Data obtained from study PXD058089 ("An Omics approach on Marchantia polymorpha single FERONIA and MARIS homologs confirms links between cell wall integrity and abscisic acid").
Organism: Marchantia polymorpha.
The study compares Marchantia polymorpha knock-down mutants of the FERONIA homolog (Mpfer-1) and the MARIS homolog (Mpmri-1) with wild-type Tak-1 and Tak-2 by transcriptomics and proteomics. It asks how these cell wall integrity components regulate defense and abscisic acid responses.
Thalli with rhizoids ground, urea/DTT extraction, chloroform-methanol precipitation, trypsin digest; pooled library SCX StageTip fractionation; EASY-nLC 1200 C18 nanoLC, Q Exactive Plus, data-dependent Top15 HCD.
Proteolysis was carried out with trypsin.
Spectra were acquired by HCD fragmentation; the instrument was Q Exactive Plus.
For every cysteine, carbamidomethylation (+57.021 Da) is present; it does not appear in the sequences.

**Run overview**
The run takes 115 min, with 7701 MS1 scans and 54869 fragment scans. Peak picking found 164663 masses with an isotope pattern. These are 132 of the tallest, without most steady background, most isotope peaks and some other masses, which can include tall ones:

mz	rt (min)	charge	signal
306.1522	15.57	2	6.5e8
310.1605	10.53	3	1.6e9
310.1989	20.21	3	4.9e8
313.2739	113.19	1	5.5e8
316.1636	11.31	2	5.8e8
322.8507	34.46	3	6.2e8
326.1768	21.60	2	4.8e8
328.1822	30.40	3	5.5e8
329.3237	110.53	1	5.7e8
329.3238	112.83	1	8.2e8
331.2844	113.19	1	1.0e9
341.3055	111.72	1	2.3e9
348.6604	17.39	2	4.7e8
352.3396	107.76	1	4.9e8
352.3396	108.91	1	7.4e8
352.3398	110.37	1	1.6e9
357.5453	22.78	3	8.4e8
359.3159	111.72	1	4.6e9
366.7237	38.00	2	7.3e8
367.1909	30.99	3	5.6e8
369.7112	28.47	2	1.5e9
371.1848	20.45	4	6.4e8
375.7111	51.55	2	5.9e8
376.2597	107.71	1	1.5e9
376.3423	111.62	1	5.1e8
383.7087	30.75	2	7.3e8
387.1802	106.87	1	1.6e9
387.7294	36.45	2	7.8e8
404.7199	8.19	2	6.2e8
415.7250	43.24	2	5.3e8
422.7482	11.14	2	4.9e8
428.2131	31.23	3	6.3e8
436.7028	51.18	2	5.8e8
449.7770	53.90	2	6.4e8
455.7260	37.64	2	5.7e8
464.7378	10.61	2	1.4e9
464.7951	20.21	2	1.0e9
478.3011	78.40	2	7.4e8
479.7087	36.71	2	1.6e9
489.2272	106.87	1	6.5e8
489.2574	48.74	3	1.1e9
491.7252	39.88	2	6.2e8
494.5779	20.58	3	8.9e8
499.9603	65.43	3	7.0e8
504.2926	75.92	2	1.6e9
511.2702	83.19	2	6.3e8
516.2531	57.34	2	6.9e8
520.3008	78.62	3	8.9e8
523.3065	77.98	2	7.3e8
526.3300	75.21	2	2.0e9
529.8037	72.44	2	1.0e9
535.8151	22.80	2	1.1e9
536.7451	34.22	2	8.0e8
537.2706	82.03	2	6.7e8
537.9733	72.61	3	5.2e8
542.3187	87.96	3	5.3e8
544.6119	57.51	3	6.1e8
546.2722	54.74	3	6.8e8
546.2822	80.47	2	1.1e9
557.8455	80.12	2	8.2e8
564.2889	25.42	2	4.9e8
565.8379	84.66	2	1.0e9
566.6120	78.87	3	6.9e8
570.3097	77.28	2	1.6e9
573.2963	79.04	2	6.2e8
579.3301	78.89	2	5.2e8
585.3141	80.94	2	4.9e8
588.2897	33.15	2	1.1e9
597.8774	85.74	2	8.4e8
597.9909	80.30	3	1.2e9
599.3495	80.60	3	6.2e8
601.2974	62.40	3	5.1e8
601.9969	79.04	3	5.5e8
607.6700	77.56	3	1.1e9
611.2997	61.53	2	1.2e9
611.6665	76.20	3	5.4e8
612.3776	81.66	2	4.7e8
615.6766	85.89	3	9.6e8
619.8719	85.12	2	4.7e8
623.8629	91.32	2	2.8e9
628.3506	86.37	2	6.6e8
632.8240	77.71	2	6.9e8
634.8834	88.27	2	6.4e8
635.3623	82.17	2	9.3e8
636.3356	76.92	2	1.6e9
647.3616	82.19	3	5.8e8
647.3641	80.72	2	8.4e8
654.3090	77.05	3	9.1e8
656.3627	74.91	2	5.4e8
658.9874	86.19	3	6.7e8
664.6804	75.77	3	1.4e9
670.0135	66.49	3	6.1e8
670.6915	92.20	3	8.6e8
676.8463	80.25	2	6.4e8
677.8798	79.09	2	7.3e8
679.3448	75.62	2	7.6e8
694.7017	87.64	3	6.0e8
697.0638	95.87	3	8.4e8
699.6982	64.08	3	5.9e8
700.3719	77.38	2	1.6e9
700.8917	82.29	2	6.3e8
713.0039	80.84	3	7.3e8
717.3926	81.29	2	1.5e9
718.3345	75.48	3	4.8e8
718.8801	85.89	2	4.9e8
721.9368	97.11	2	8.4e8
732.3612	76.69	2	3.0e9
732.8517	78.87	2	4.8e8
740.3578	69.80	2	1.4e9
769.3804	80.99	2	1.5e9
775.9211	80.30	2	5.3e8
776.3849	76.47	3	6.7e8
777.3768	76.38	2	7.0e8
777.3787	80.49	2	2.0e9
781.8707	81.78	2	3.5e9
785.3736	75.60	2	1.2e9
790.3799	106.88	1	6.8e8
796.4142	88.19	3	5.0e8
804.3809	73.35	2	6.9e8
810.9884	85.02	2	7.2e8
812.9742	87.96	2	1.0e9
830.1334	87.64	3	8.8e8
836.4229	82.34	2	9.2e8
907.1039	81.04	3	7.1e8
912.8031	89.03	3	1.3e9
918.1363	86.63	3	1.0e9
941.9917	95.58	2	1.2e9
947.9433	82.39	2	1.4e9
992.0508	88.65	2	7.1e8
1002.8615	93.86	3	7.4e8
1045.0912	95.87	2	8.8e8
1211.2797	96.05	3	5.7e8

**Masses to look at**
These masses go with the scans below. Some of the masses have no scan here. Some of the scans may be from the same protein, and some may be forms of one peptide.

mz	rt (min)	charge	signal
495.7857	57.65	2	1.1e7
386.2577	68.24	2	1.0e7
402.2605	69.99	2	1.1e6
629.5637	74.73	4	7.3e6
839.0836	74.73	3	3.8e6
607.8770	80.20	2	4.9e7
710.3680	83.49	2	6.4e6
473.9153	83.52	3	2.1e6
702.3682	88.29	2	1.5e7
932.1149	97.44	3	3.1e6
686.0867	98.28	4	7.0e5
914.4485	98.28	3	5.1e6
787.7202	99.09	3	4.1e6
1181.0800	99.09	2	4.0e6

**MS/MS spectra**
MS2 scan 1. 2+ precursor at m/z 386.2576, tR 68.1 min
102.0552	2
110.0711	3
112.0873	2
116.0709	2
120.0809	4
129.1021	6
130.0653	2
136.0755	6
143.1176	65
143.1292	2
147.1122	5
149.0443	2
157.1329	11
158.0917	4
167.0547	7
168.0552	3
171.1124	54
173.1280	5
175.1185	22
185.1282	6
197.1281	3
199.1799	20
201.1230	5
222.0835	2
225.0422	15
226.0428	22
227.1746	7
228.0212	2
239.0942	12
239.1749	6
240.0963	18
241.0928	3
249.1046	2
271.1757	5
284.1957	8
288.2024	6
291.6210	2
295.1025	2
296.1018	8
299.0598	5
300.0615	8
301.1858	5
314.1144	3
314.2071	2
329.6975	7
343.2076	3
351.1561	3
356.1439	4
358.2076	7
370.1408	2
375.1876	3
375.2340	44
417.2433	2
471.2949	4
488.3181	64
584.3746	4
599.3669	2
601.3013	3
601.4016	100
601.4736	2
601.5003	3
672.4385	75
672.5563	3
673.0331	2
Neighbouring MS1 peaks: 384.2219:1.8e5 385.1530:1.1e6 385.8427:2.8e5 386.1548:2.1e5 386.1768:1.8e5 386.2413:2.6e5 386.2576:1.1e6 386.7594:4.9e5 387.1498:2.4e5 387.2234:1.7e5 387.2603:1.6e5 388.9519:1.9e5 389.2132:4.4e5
Best candidate: VALLSLR (99%)
Explained peaks: imm R-NH3 = 112.0873, a_2 = 143.1176, AL-CO internal = 157.1329, y_1-NH3 = 158.0917, b_2 = 171.1124, LS-CO internal = 173.1280, y_1 = 175.1185, AL internal = 185.1282, LL-CO internal = 199.1799, LS internal = 201.1230, LL internal = 227.1746, y_2-NH3 = 271.1757, b_3 = 284.1957, y_2 = 288.2024, LLS internal = 314.2071, y_3-NH3 = 358.2076, y_3 = 375.2340, y_4-NH3 = 471.2949, y_4 = 488.3181, y_5-NH3 = 584.3746, y_5 = 601.4016, y_6 = 672.4385

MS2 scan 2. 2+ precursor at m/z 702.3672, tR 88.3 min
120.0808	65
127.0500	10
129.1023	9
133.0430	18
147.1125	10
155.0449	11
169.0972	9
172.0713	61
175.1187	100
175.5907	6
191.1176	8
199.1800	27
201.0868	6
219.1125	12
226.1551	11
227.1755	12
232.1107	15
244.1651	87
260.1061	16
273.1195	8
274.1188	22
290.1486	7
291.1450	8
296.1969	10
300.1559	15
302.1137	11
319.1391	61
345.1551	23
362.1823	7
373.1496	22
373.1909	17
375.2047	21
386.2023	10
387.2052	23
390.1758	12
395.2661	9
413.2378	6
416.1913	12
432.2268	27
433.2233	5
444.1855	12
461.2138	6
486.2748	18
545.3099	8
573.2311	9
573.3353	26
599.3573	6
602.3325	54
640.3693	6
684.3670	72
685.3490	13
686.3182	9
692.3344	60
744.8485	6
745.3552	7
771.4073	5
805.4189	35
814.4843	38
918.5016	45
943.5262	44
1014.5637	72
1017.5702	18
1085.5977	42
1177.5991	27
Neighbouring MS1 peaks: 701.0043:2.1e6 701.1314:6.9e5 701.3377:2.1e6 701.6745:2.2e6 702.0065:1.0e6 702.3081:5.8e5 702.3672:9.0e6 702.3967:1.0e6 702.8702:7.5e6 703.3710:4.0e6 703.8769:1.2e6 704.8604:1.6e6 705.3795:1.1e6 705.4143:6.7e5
Best candidate: GNFAAELVGLGMPK (90%)
Explained peaks: imm F = 120.0808, y_1-H2O = 129.1023, y_1 = 147.1125, b_2-NH3 = 155.0449, b_2 = 172.0713, FA-CO internal = 191.1176, AE internal = 201.0868, FA internal = 219.1125, y_2-H2O = 226.1551, y_2 = 244.1651, FAA internal = 290.1486, a_3 = 291.1450, b_3-NH3 = 302.1137, b_3 = 319.1391, a_4 = 362.1823, b_4-NH3 = 373.1496, y_3 = 375.2047, b_4 = 390.1758, AELV internal = 413.2378, y_4 = 432.2268, b_5-NH3 = 444.1855, b_5 = 461.2138, y_5 = 545.3099, b_6-NH3 = 573.2311, y_6 = 602.3325, y_7-NH3 = 684.3670, b_7-NH3 = 686.3182, y_8 = 814.4843, y_9 = 943.5262, y_10 = 1014.5637, y_11 = 1085.5977

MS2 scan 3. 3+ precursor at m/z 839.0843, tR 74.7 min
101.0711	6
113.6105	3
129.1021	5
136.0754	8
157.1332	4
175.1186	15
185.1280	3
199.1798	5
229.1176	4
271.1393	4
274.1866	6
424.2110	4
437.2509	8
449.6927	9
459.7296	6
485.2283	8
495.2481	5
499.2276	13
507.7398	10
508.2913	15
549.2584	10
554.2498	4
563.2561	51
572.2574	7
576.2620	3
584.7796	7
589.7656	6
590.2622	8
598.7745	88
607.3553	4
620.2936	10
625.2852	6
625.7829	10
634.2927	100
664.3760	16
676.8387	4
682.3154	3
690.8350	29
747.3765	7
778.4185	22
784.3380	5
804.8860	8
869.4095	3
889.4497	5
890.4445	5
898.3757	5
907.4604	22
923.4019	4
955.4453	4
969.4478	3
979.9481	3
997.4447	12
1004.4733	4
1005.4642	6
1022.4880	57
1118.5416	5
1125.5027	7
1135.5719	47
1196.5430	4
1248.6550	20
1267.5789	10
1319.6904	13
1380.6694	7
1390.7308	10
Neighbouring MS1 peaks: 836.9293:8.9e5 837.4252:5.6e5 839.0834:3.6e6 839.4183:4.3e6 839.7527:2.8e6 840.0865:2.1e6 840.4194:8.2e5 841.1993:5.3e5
Best candidate: YDHRPDNVQAALLDENGVAYVR (99%)
Explained peaks: imm Q = 101.0711, imm Y = 136.0754, AL-CO internal = 157.1332, y_1 = 175.1186, AL internal = 185.1280, LD internal = 229.1176, QAA internal = 271.1393, y_2 = 274.1866, y_3 = 437.2509, b_7 2+ = 449.6927, b_8 2+ = 499.2276, y_4 = 508.2913, b_4-H2O = 554.2498, b_9 2+ = 563.2561, b_4 = 572.2574, b_10-H2O 2+ = 589.7656, b_10-NH3 2+ = 590.2622, b_10 2+ = 598.7745, y_5 = 607.3553, b_11-H2O 2+ = 625.2852, b_11-NH3 2+ = 625.7829, b_11 2+ = 634.2927, y_6 = 664.3760, b_12-NH3 2+ = 682.3154, b_12 2+ = 690.8350, b_13 2+ = 747.3765, y_7 = 778.4185, b_6 = 784.3380, b_14 2+ = 804.8860, b_15 2+ = 869.4095, y_8-H2O = 889.4497, b_7 = 898.3757, y_8 = 907.4604, a_8 = 969.4478, b_8 = 997.4447, b_18 2+ = 1004.4733, y_9-NH3 = 1005.4642, y_9 = 1022.4880, y_10-NH3 = 1118.5416, b_9 = 1125.5027, y_10 = 1135.5719, b_10 = 1196.5430, y_11 = 1248.6550, b_11 = 1267.5789, y_12 = 1319.6904, b_12 = 1380.6694, y_13 = 1390.7308

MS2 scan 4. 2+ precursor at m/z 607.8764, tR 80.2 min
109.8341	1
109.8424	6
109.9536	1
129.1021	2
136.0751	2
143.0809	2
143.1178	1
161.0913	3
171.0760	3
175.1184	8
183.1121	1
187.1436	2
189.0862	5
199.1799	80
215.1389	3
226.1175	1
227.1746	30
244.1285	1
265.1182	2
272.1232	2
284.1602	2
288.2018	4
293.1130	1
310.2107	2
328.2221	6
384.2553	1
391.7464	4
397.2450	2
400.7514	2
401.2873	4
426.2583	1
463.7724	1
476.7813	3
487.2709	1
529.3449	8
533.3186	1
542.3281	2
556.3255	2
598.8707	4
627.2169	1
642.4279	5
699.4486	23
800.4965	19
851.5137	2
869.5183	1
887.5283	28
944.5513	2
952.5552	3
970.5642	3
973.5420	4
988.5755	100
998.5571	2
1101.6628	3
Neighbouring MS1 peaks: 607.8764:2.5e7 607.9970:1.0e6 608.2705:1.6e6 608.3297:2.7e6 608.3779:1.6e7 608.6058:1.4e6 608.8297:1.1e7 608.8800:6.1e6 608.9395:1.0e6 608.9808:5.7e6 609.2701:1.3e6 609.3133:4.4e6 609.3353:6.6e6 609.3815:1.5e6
Best candidate: LITSTGLQLLR (99%)
Explained peaks: TS-CO internal = 161.0913, TS-H2O internal = 171.0760, y_1 = 175.1184, IT-CO internal = 187.1436, TS internal = 189.0862, a_2 = 199.1799, IT internal = 215.1389, b_2 = 227.1746, y_2 = 288.2018, b_3-H2O = 310.2107, b_3 = 328.2221, y_3-NH3 = 384.2553, y_7-H2O 2+ = 391.7464, b_4-H2O = 397.2450, y_7 2+ = 400.7514, y_3 = 401.2873, y_4 = 529.3449, y_10-H2O 2+ = 542.3281, precursor-H2O 2+ = 598.8707, y_5 = 642.4279, y_6 = 699.4486, y_7 = 800.4965, y_8-H2O = 869.5183, y_8 = 887.5283, y_9-H2O = 970.5642, y_9 = 988.5755, y_10 = 1101.6628

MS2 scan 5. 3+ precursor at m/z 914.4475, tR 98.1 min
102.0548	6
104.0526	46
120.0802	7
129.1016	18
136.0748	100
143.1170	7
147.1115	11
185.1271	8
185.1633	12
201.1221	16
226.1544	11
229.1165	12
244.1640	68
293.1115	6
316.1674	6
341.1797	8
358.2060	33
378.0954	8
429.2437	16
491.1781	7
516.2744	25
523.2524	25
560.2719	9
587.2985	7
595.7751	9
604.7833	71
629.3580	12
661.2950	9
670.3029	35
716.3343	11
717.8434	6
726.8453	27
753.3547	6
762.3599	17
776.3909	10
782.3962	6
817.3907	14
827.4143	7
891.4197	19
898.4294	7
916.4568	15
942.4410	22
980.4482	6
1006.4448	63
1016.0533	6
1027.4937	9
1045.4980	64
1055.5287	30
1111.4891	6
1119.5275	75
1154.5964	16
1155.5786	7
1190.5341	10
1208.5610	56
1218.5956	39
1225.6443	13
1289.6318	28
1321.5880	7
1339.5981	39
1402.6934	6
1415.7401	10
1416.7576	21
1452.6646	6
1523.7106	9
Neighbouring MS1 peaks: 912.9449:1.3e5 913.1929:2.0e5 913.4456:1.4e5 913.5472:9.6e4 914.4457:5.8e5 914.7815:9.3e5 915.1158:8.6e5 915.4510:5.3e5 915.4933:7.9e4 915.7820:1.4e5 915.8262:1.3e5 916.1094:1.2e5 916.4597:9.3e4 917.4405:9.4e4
Best candidate: DITKEETVEYMLAVIDDM(ox)LSANPK (99%)
Explained peaks: imm E = 102.0548, imm M = 104.0526, y_1-H2O = 129.1016, imm Y = 136.0748, y_1 = 147.1115, LA internal = 185.1271, a_2 = 201.1221, y_2-H2O = 226.1544, b_2 = 229.1165, y_2 = 244.1640, EY internal = 293.1115, MLA internal = 316.1674, y_3-NH3 = 341.1797, y_3 = 358.2060, DDM(ox) internal = 378.0954, y_4 = 429.2437, IDDM(ox) internal = 491.1781, y_5 = 516.2744, b_9 2+ = 523.2524, y_10 2+ = 560.2719, b_5 = 587.2985, b_10-H2O 2+ = 595.7751, b_10 2+ = 604.7833, y_6 = 629.3580, b_11-H2O 2+ = 661.2950, b_11 2+ = 670.3029, b_6 = 716.3343, b_12-H2O 2+ = 717.8434, b_12 2+ = 726.8453, b_13-H2O 2+ = 753.3547, b_13 2+ = 762.3599, y_7 = 776.3909, b_7 = 817.3907, y_8-CH4SO = 827.4143, y_8 = 891.4197, b_8 = 916.4568, y_9-CH4SO = 942.4410, y_9 = 1006.4448, b_9-H2O = 1027.4937, b_9 = 1045.4980, y_10-CH4SO = 1055.5287, y_10 = 1119.5275, y_11-CH4SO = 1154.5964, b_10 = 1208.5610, y_11 = 1218.5956, y_12 = 1289.6318, b_11-H2O = 1321.5880, b_11 = 1339.5981, b_13 = 1523.7106

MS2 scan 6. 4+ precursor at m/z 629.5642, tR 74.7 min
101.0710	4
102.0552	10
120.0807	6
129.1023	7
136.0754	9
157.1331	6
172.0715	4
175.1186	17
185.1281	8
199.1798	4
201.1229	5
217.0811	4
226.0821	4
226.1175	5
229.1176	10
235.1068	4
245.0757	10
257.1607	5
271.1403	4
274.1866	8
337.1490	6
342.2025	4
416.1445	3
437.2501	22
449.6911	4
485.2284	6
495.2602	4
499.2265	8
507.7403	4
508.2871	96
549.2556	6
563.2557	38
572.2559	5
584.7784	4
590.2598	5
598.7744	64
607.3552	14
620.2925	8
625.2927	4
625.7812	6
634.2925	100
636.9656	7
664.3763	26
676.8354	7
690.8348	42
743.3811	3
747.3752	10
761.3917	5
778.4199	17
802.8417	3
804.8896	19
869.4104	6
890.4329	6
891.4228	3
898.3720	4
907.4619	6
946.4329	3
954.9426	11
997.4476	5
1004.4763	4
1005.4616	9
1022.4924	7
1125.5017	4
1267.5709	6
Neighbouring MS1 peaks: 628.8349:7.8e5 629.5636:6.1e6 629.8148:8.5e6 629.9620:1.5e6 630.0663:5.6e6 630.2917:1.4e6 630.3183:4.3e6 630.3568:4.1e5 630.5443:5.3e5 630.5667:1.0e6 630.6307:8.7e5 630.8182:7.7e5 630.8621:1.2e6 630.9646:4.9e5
Same neutral mass as scan 3, in a different charge state and at about the same time. Shared peaks include scan 3's y_2, y_3, y_4, y_5, y_6, y_7, y_8 and y_9.
Best candidate: YDHRPDNVQAALLDENGVAYVR (99%)
Explained peaks: imm Q = 101.0710, imm E = 102.0552, imm Y = 136.0754, AL-CO internal = 157.1331, NG internal = 172.0715, y_1 = 175.1186, AL internal = 185.1281, LD-CO internal = 201.1229, DE-CO internal = 217.0811, LD internal = 229.1176, AY internal = 235.1068, DE internal = 245.0757, y_2-NH3 = 257.1607, QAA internal = 271.1403, y_2 = 274.1866, LLD internal = 342.2025, y_3 = 437.2501, b_7 2+ = 449.6911, b_8 2+ = 499.2265, y_4 = 508.2871, b_9 2+ = 563.2557, b_4 = 572.2559, b_10-NH3 2+ = 590.2598, b_10 2+ = 598.7744, y_5 = 607.3552, b_11-H2O 2+ = 625.2927, b_11-NH3 2+ = 625.7812, b_11 2+ = 634.2925, b_17 3+ = 636.9656, y_6 = 664.3763, b_12 2+ = 690.8348, b_13 2+ = 747.3752, y_7-NH3 = 761.3917, y_7 = 778.4199, b_14 2+ = 804.8896, b_15 2+ = 869.4104, y_8-NH3 = 890.4329, b_7 = 898.3720, y_8 = 907.4619, b_17-NH3 2+ = 946.4329, b_17 2+ = 954.9426, b_8 = 997.4476, b_18 2+ = 1004.4763, y_9-NH3 = 1005.4616, y_9 = 1022.4924, b_9 = 1125.5017, b_11 = 1267.5709

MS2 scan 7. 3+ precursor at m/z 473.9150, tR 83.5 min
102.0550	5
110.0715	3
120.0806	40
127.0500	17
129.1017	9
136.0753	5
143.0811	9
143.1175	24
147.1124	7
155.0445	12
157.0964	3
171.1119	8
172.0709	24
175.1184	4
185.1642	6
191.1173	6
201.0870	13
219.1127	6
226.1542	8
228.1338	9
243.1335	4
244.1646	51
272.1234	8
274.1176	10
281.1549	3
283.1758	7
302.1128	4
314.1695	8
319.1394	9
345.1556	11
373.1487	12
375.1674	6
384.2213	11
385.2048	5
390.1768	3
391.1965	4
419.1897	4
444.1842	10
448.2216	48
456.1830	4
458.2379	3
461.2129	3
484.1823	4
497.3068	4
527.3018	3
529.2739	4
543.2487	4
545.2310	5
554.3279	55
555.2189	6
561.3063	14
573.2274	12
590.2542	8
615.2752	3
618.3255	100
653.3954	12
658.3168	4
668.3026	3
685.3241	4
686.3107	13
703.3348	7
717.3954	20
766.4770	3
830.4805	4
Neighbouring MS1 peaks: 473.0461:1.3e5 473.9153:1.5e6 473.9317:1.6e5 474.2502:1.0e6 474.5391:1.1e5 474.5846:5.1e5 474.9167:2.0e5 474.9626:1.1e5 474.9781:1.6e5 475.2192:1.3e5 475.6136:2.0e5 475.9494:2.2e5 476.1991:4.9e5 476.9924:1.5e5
Against scan 2, this peptide measures about 16.00 Da heavier. The peaks in common include scan 2's b_2, b_3, b_4, b_5, y_1 and y_2. Moved by the same mass: that scan's y_4 to 448.2216, y_5 to 561.3063, y_6 to 618.3255, y_8 to 830.4805.
Best candidate: GNFAAELVGLGM(ox)PK (99%)
Explained peaks: imm E = 102.0550, imm F = 120.0806, y_1-H2O = 129.1017, AA internal = 143.0811, GL-CO internal = 143.1175, y_1 = 147.1124, b_2-NH3 = 155.0445, VG internal = 157.0964, GL internal = 171.1119, b_2 = 172.0709, FA-CO internal = 191.1173, AE internal = 201.0870, FA internal = 219.1127, y_2-H2O = 226.1542, GLG internal = 228.1338, EL internal = 243.1335, y_2 = 244.1646, AAE internal = 272.1234, y_5 2+ = 281.1549, b_3-NH3 = 302.1128, AEL internal = 314.1695, b_3 = 319.1394, b_4-NH3 = 373.1487, GLGM(ox) internal = 375.1674, y_4-CH4SO = 384.2213, AAEL internal = 385.2048, b_4 = 390.1768, y_3 = 391.1965, FAAE internal = 419.1897, b_5-NH3 = 444.1842, y_4 = 448.2216, b_5 = 461.2129, y_5-CH4SO = 497.3068, y_6-CH4SO = 554.3279, y_5 = 561.3063, b_6-NH3 = 573.2274, b_6 = 590.2542, y_6 = 618.3255, y_7-CH4SO = 653.3954, b_7-H2O = 685.3241, b_7-NH3 = 686.3107, b_7 = 703.3348, y_7 = 717.3954, y_8-CH4SO = 766.4770, y_8 = 830.4805

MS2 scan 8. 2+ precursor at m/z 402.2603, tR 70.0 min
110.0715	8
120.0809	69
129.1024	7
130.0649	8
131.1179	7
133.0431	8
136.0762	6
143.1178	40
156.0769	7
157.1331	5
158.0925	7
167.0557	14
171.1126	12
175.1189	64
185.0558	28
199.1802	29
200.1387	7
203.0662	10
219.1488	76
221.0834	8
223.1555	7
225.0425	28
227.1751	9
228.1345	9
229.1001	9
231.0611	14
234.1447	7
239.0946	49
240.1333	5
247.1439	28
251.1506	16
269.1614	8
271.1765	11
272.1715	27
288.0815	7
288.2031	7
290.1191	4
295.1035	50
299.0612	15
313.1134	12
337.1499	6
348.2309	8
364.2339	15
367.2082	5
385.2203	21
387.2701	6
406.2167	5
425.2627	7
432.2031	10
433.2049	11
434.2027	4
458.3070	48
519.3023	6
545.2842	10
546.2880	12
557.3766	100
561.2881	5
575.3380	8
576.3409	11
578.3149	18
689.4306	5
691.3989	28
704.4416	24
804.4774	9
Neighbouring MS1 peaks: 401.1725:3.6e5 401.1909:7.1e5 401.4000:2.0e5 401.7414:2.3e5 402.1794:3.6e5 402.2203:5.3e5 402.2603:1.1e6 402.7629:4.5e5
Best candidate: VFVGILR (98%)
Explained peaks: imm F = 120.0809, GI-CO internal = 143.1178, y_1-NH3 = 158.0925, GI internal = 171.1126, y_1 = 175.1189, IL-CO internal = 199.1802, a_2 = 219.1488, IL internal = 227.1751, b_2 = 247.1439, y_2-NH3 = 271.1765, y_2 = 288.2031, b_4-H2O = 385.2203, y_4 = 458.3070, y_5 = 557.3766, y_6 = 704.4416

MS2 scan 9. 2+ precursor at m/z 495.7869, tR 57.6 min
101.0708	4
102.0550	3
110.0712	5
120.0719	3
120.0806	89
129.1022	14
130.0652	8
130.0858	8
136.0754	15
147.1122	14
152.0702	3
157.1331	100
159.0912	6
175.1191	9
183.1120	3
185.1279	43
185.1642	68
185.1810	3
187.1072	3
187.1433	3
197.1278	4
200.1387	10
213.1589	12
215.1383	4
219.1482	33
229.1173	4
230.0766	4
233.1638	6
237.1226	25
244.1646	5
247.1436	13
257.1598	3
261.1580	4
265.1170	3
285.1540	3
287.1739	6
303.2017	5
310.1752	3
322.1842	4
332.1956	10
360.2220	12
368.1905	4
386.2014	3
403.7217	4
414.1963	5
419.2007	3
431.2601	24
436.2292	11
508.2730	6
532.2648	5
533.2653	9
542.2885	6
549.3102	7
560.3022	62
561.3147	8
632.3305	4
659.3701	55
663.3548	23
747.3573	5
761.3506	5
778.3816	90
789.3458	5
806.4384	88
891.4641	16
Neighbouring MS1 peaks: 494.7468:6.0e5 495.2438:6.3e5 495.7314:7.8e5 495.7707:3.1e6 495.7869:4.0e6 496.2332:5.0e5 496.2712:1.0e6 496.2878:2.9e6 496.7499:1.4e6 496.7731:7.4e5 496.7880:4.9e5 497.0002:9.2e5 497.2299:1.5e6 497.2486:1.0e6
Best candidate: ALFVEAGGVK (99%)
Explained peaks: imm E = 102.0550, imm F = 120.0806, y_1-H2O = 129.1022, y_1-NH3 = 130.0858, y_1 = 147.1122, a_2 = 157.1331, b_2 = 185.1279, FV-CO internal = 219.1482, VE internal = 229.1173, LF-CO internal = 233.1638, FV internal = 247.1436, LF internal = 261.1580, AGGV internal = 285.1540, y_3 = 303.2017, b_3 = 332.1956, y_4 = 360.2220, y_8 2+ = 403.7217, b_4 = 431.2601, b_5 = 560.3022, y_7 = 659.3701, y_8 = 806.4384

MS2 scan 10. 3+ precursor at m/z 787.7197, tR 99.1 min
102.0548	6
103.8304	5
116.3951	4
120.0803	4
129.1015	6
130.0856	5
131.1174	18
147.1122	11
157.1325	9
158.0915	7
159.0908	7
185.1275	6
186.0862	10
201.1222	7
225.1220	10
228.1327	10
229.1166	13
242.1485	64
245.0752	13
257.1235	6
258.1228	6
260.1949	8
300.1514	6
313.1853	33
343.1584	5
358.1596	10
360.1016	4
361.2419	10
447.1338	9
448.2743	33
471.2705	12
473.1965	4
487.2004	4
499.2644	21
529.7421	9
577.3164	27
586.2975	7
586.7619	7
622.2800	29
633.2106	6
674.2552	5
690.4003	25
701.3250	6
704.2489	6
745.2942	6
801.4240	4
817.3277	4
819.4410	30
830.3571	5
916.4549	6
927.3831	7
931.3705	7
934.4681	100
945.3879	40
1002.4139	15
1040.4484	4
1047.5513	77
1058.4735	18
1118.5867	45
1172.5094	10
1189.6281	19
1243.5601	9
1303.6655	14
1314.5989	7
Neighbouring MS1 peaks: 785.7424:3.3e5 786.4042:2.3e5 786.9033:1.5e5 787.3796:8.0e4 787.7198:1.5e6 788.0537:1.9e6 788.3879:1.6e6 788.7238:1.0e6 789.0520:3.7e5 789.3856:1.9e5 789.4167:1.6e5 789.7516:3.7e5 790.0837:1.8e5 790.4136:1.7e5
Best candidate: LQAWSDEDLNAALDELESTLK (99%)
Explained peaks: imm E = 102.0548, y_1-H2O = 129.1015, y_1-NH3 = 130.0856, y_1 = 147.1122, AL-CO internal = 157.1325, NA-CO internal = 158.0915, imm W = 159.0908, AL internal = 185.1275, NA internal = 186.0862, DL-CO internal = 201.1222, b_2-NH3 = 225.1220, LN internal = 228.1327, DL internal = 229.1166, b_2 = 242.1485, DE internal = 245.0752, NAA internal = 257.1235, AW internal = 258.1228, y_2 = 260.1949, ALD internal = 300.1514, b_3 = 313.1853, DLN internal = 343.1584, EDL internal = 358.1596, DED internal = 360.1016, y_3 = 361.2419, SDED internal = 447.1338, y_4 = 448.2743, a_4 = 471.2705, DELE internal = 487.2004, b_4 = 499.2644, y_5 = 577.3164, b_5 = 586.2975, y_6 = 690.4003, b_6 = 701.3250, y_7-H2O = 801.4240, y_7 = 819.4410, b_7 = 830.3571, y_8-H2O = 916.4549, b_8-H2O = 927.3831, y_8 = 934.4681, b_8 = 945.3879, y_9 = 1047.5513, b_9 = 1058.4735, y_10 = 1118.5867, b_10 = 1172.5094, y_11 = 1189.6281, b_11 = 1243.5601, y_12 = 1303.6655, b_12 = 1314.5989

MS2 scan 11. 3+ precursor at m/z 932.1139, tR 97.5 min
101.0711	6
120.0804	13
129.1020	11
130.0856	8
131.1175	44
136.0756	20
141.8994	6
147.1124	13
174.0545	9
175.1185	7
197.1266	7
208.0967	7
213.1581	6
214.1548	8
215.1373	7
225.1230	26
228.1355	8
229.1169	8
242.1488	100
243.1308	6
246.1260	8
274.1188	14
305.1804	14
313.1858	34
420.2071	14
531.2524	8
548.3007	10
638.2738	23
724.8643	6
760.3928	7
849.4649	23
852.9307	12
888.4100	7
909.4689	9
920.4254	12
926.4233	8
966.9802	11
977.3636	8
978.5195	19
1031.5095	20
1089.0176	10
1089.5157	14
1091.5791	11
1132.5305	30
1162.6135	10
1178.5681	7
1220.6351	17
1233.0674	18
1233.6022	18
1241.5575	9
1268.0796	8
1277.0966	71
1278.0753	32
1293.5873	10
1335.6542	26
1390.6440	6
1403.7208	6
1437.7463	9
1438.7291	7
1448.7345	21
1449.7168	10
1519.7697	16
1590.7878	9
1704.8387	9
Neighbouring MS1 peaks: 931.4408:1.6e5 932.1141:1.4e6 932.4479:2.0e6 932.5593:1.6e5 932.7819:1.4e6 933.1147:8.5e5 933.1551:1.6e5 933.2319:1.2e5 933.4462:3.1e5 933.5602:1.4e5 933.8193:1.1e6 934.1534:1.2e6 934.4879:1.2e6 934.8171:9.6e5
Compared with scan 10, the neutral mass is about 433.18 Da heavier. Shared peaks include that scan's b_2, b_3 and y_1.
Best candidate: LQAW(diox)SDEDLNAALDELESTLKDSAK (90%)
Explained peaks: imm Q = 101.0711, y_1-H2O = 129.1020, y_1-NH3 = 130.0856, y_1 = 147.1124, TL-H2O internal = 197.1266, a_2 = 214.1548, TL internal = 215.1373, b_2-NH3 = 225.1230, DL internal = 229.1169, b_2 = 242.1488, EL internal = 243.1308, y_3 = 305.1804, b_3 = 313.1858, y_4 = 420.2071, b_4 = 531.2524, y_5 = 548.3007, y_13 2+ = 724.8643, y_14 2+ = 760.3928, y_8 = 849.4649, y_16 2+ = 852.9307, y_17 2+ = 909.4689, precursor-NH3 3+ = 926.4233, y_18 2+ = 966.9802, b_8 = 977.3636, y_9 = 978.5195, y_19 2+ = 1031.5095, y_20 2+ = 1089.0176, y_20 2+ isotope = 1089.5157, y_10 = 1091.5791, y_21 2+ = 1132.5305, y_11 = 1220.6351, y_22-NH3 2+ = 1233.0674, y_22 2+ = 1241.5575, y_23-H2O 2+ = 1268.0796, y_23 2+ = 1277.0966, y_12 = 1335.6542, y_13 = 1448.7345, y_14 = 1519.7697, y_15 = 1590.7878, y_16 = 1704.8387

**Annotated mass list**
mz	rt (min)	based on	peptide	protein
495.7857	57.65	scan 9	ALFVEAGGVK	V-type proton ATPase subunit H (A0A176WBA2)
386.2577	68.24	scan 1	VALLSLR	V-type proton ATPase subunit H (A0A176WBA2)
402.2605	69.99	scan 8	VFVGILR	V-type proton ATPase subunit H (A0A176WBA2)
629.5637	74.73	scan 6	YDHRPDNVQAALLDENGVAYVR	V-type proton ATPase subunit H (A0A176WBA2)
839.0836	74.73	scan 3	YDHRPDNVQAALLDENGVAYVR	V-type proton ATPase subunit H (A0A176WBA2)
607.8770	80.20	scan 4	LITSTGLQLLR	V-type proton ATPase subunit H (A0A176WBA2)
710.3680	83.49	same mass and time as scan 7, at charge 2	GNFAAELVGLGM(ox)PK	V-type proton ATPase subunit H (A0A176WBA2)
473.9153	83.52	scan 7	GNFAAELVGLGM(ox)PK	V-type proton ATPase subunit H (A0A176WBA2)
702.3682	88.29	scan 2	GNFAAELVGLGMPK	V-type proton ATPase subunit H (A0A176WBA2)
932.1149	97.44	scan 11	LQAW(diox)SDEDLNAALDELESTLKDSAK	V-type proton ATPase subunit H (A0A176WBA2)
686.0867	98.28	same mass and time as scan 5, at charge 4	DITKEETVEYMLAVIDDM(ox)LSANPK	V-type proton ATPase subunit H (A0A176WBA2)
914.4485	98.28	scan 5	DITKEETVEYMLAVIDDM(ox)LSANPK	V-type proton ATPase subunit H (A0A176WBA2)
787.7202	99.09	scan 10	LQAWSDEDLNAALDELESTLK	V-type proton ATPase subunit H (A0A176WBA2)
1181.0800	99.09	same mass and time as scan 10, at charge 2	LQAWSDEDLNAALDELESTLK	V-type proton ATPase subunit H (A0A176WBA2)

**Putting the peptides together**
- Scans 1, 2, 3, 4, 5, 6, 7, 8, 9, 10 and 11: 9 peptides of V-type proton ATPase subunit H (AXG93_4201s1610, A0A176WBA2). These scans cover residues 27-37, 39-91, 208-217, 279-285, 291-304 and 311-335 of its 458 residues.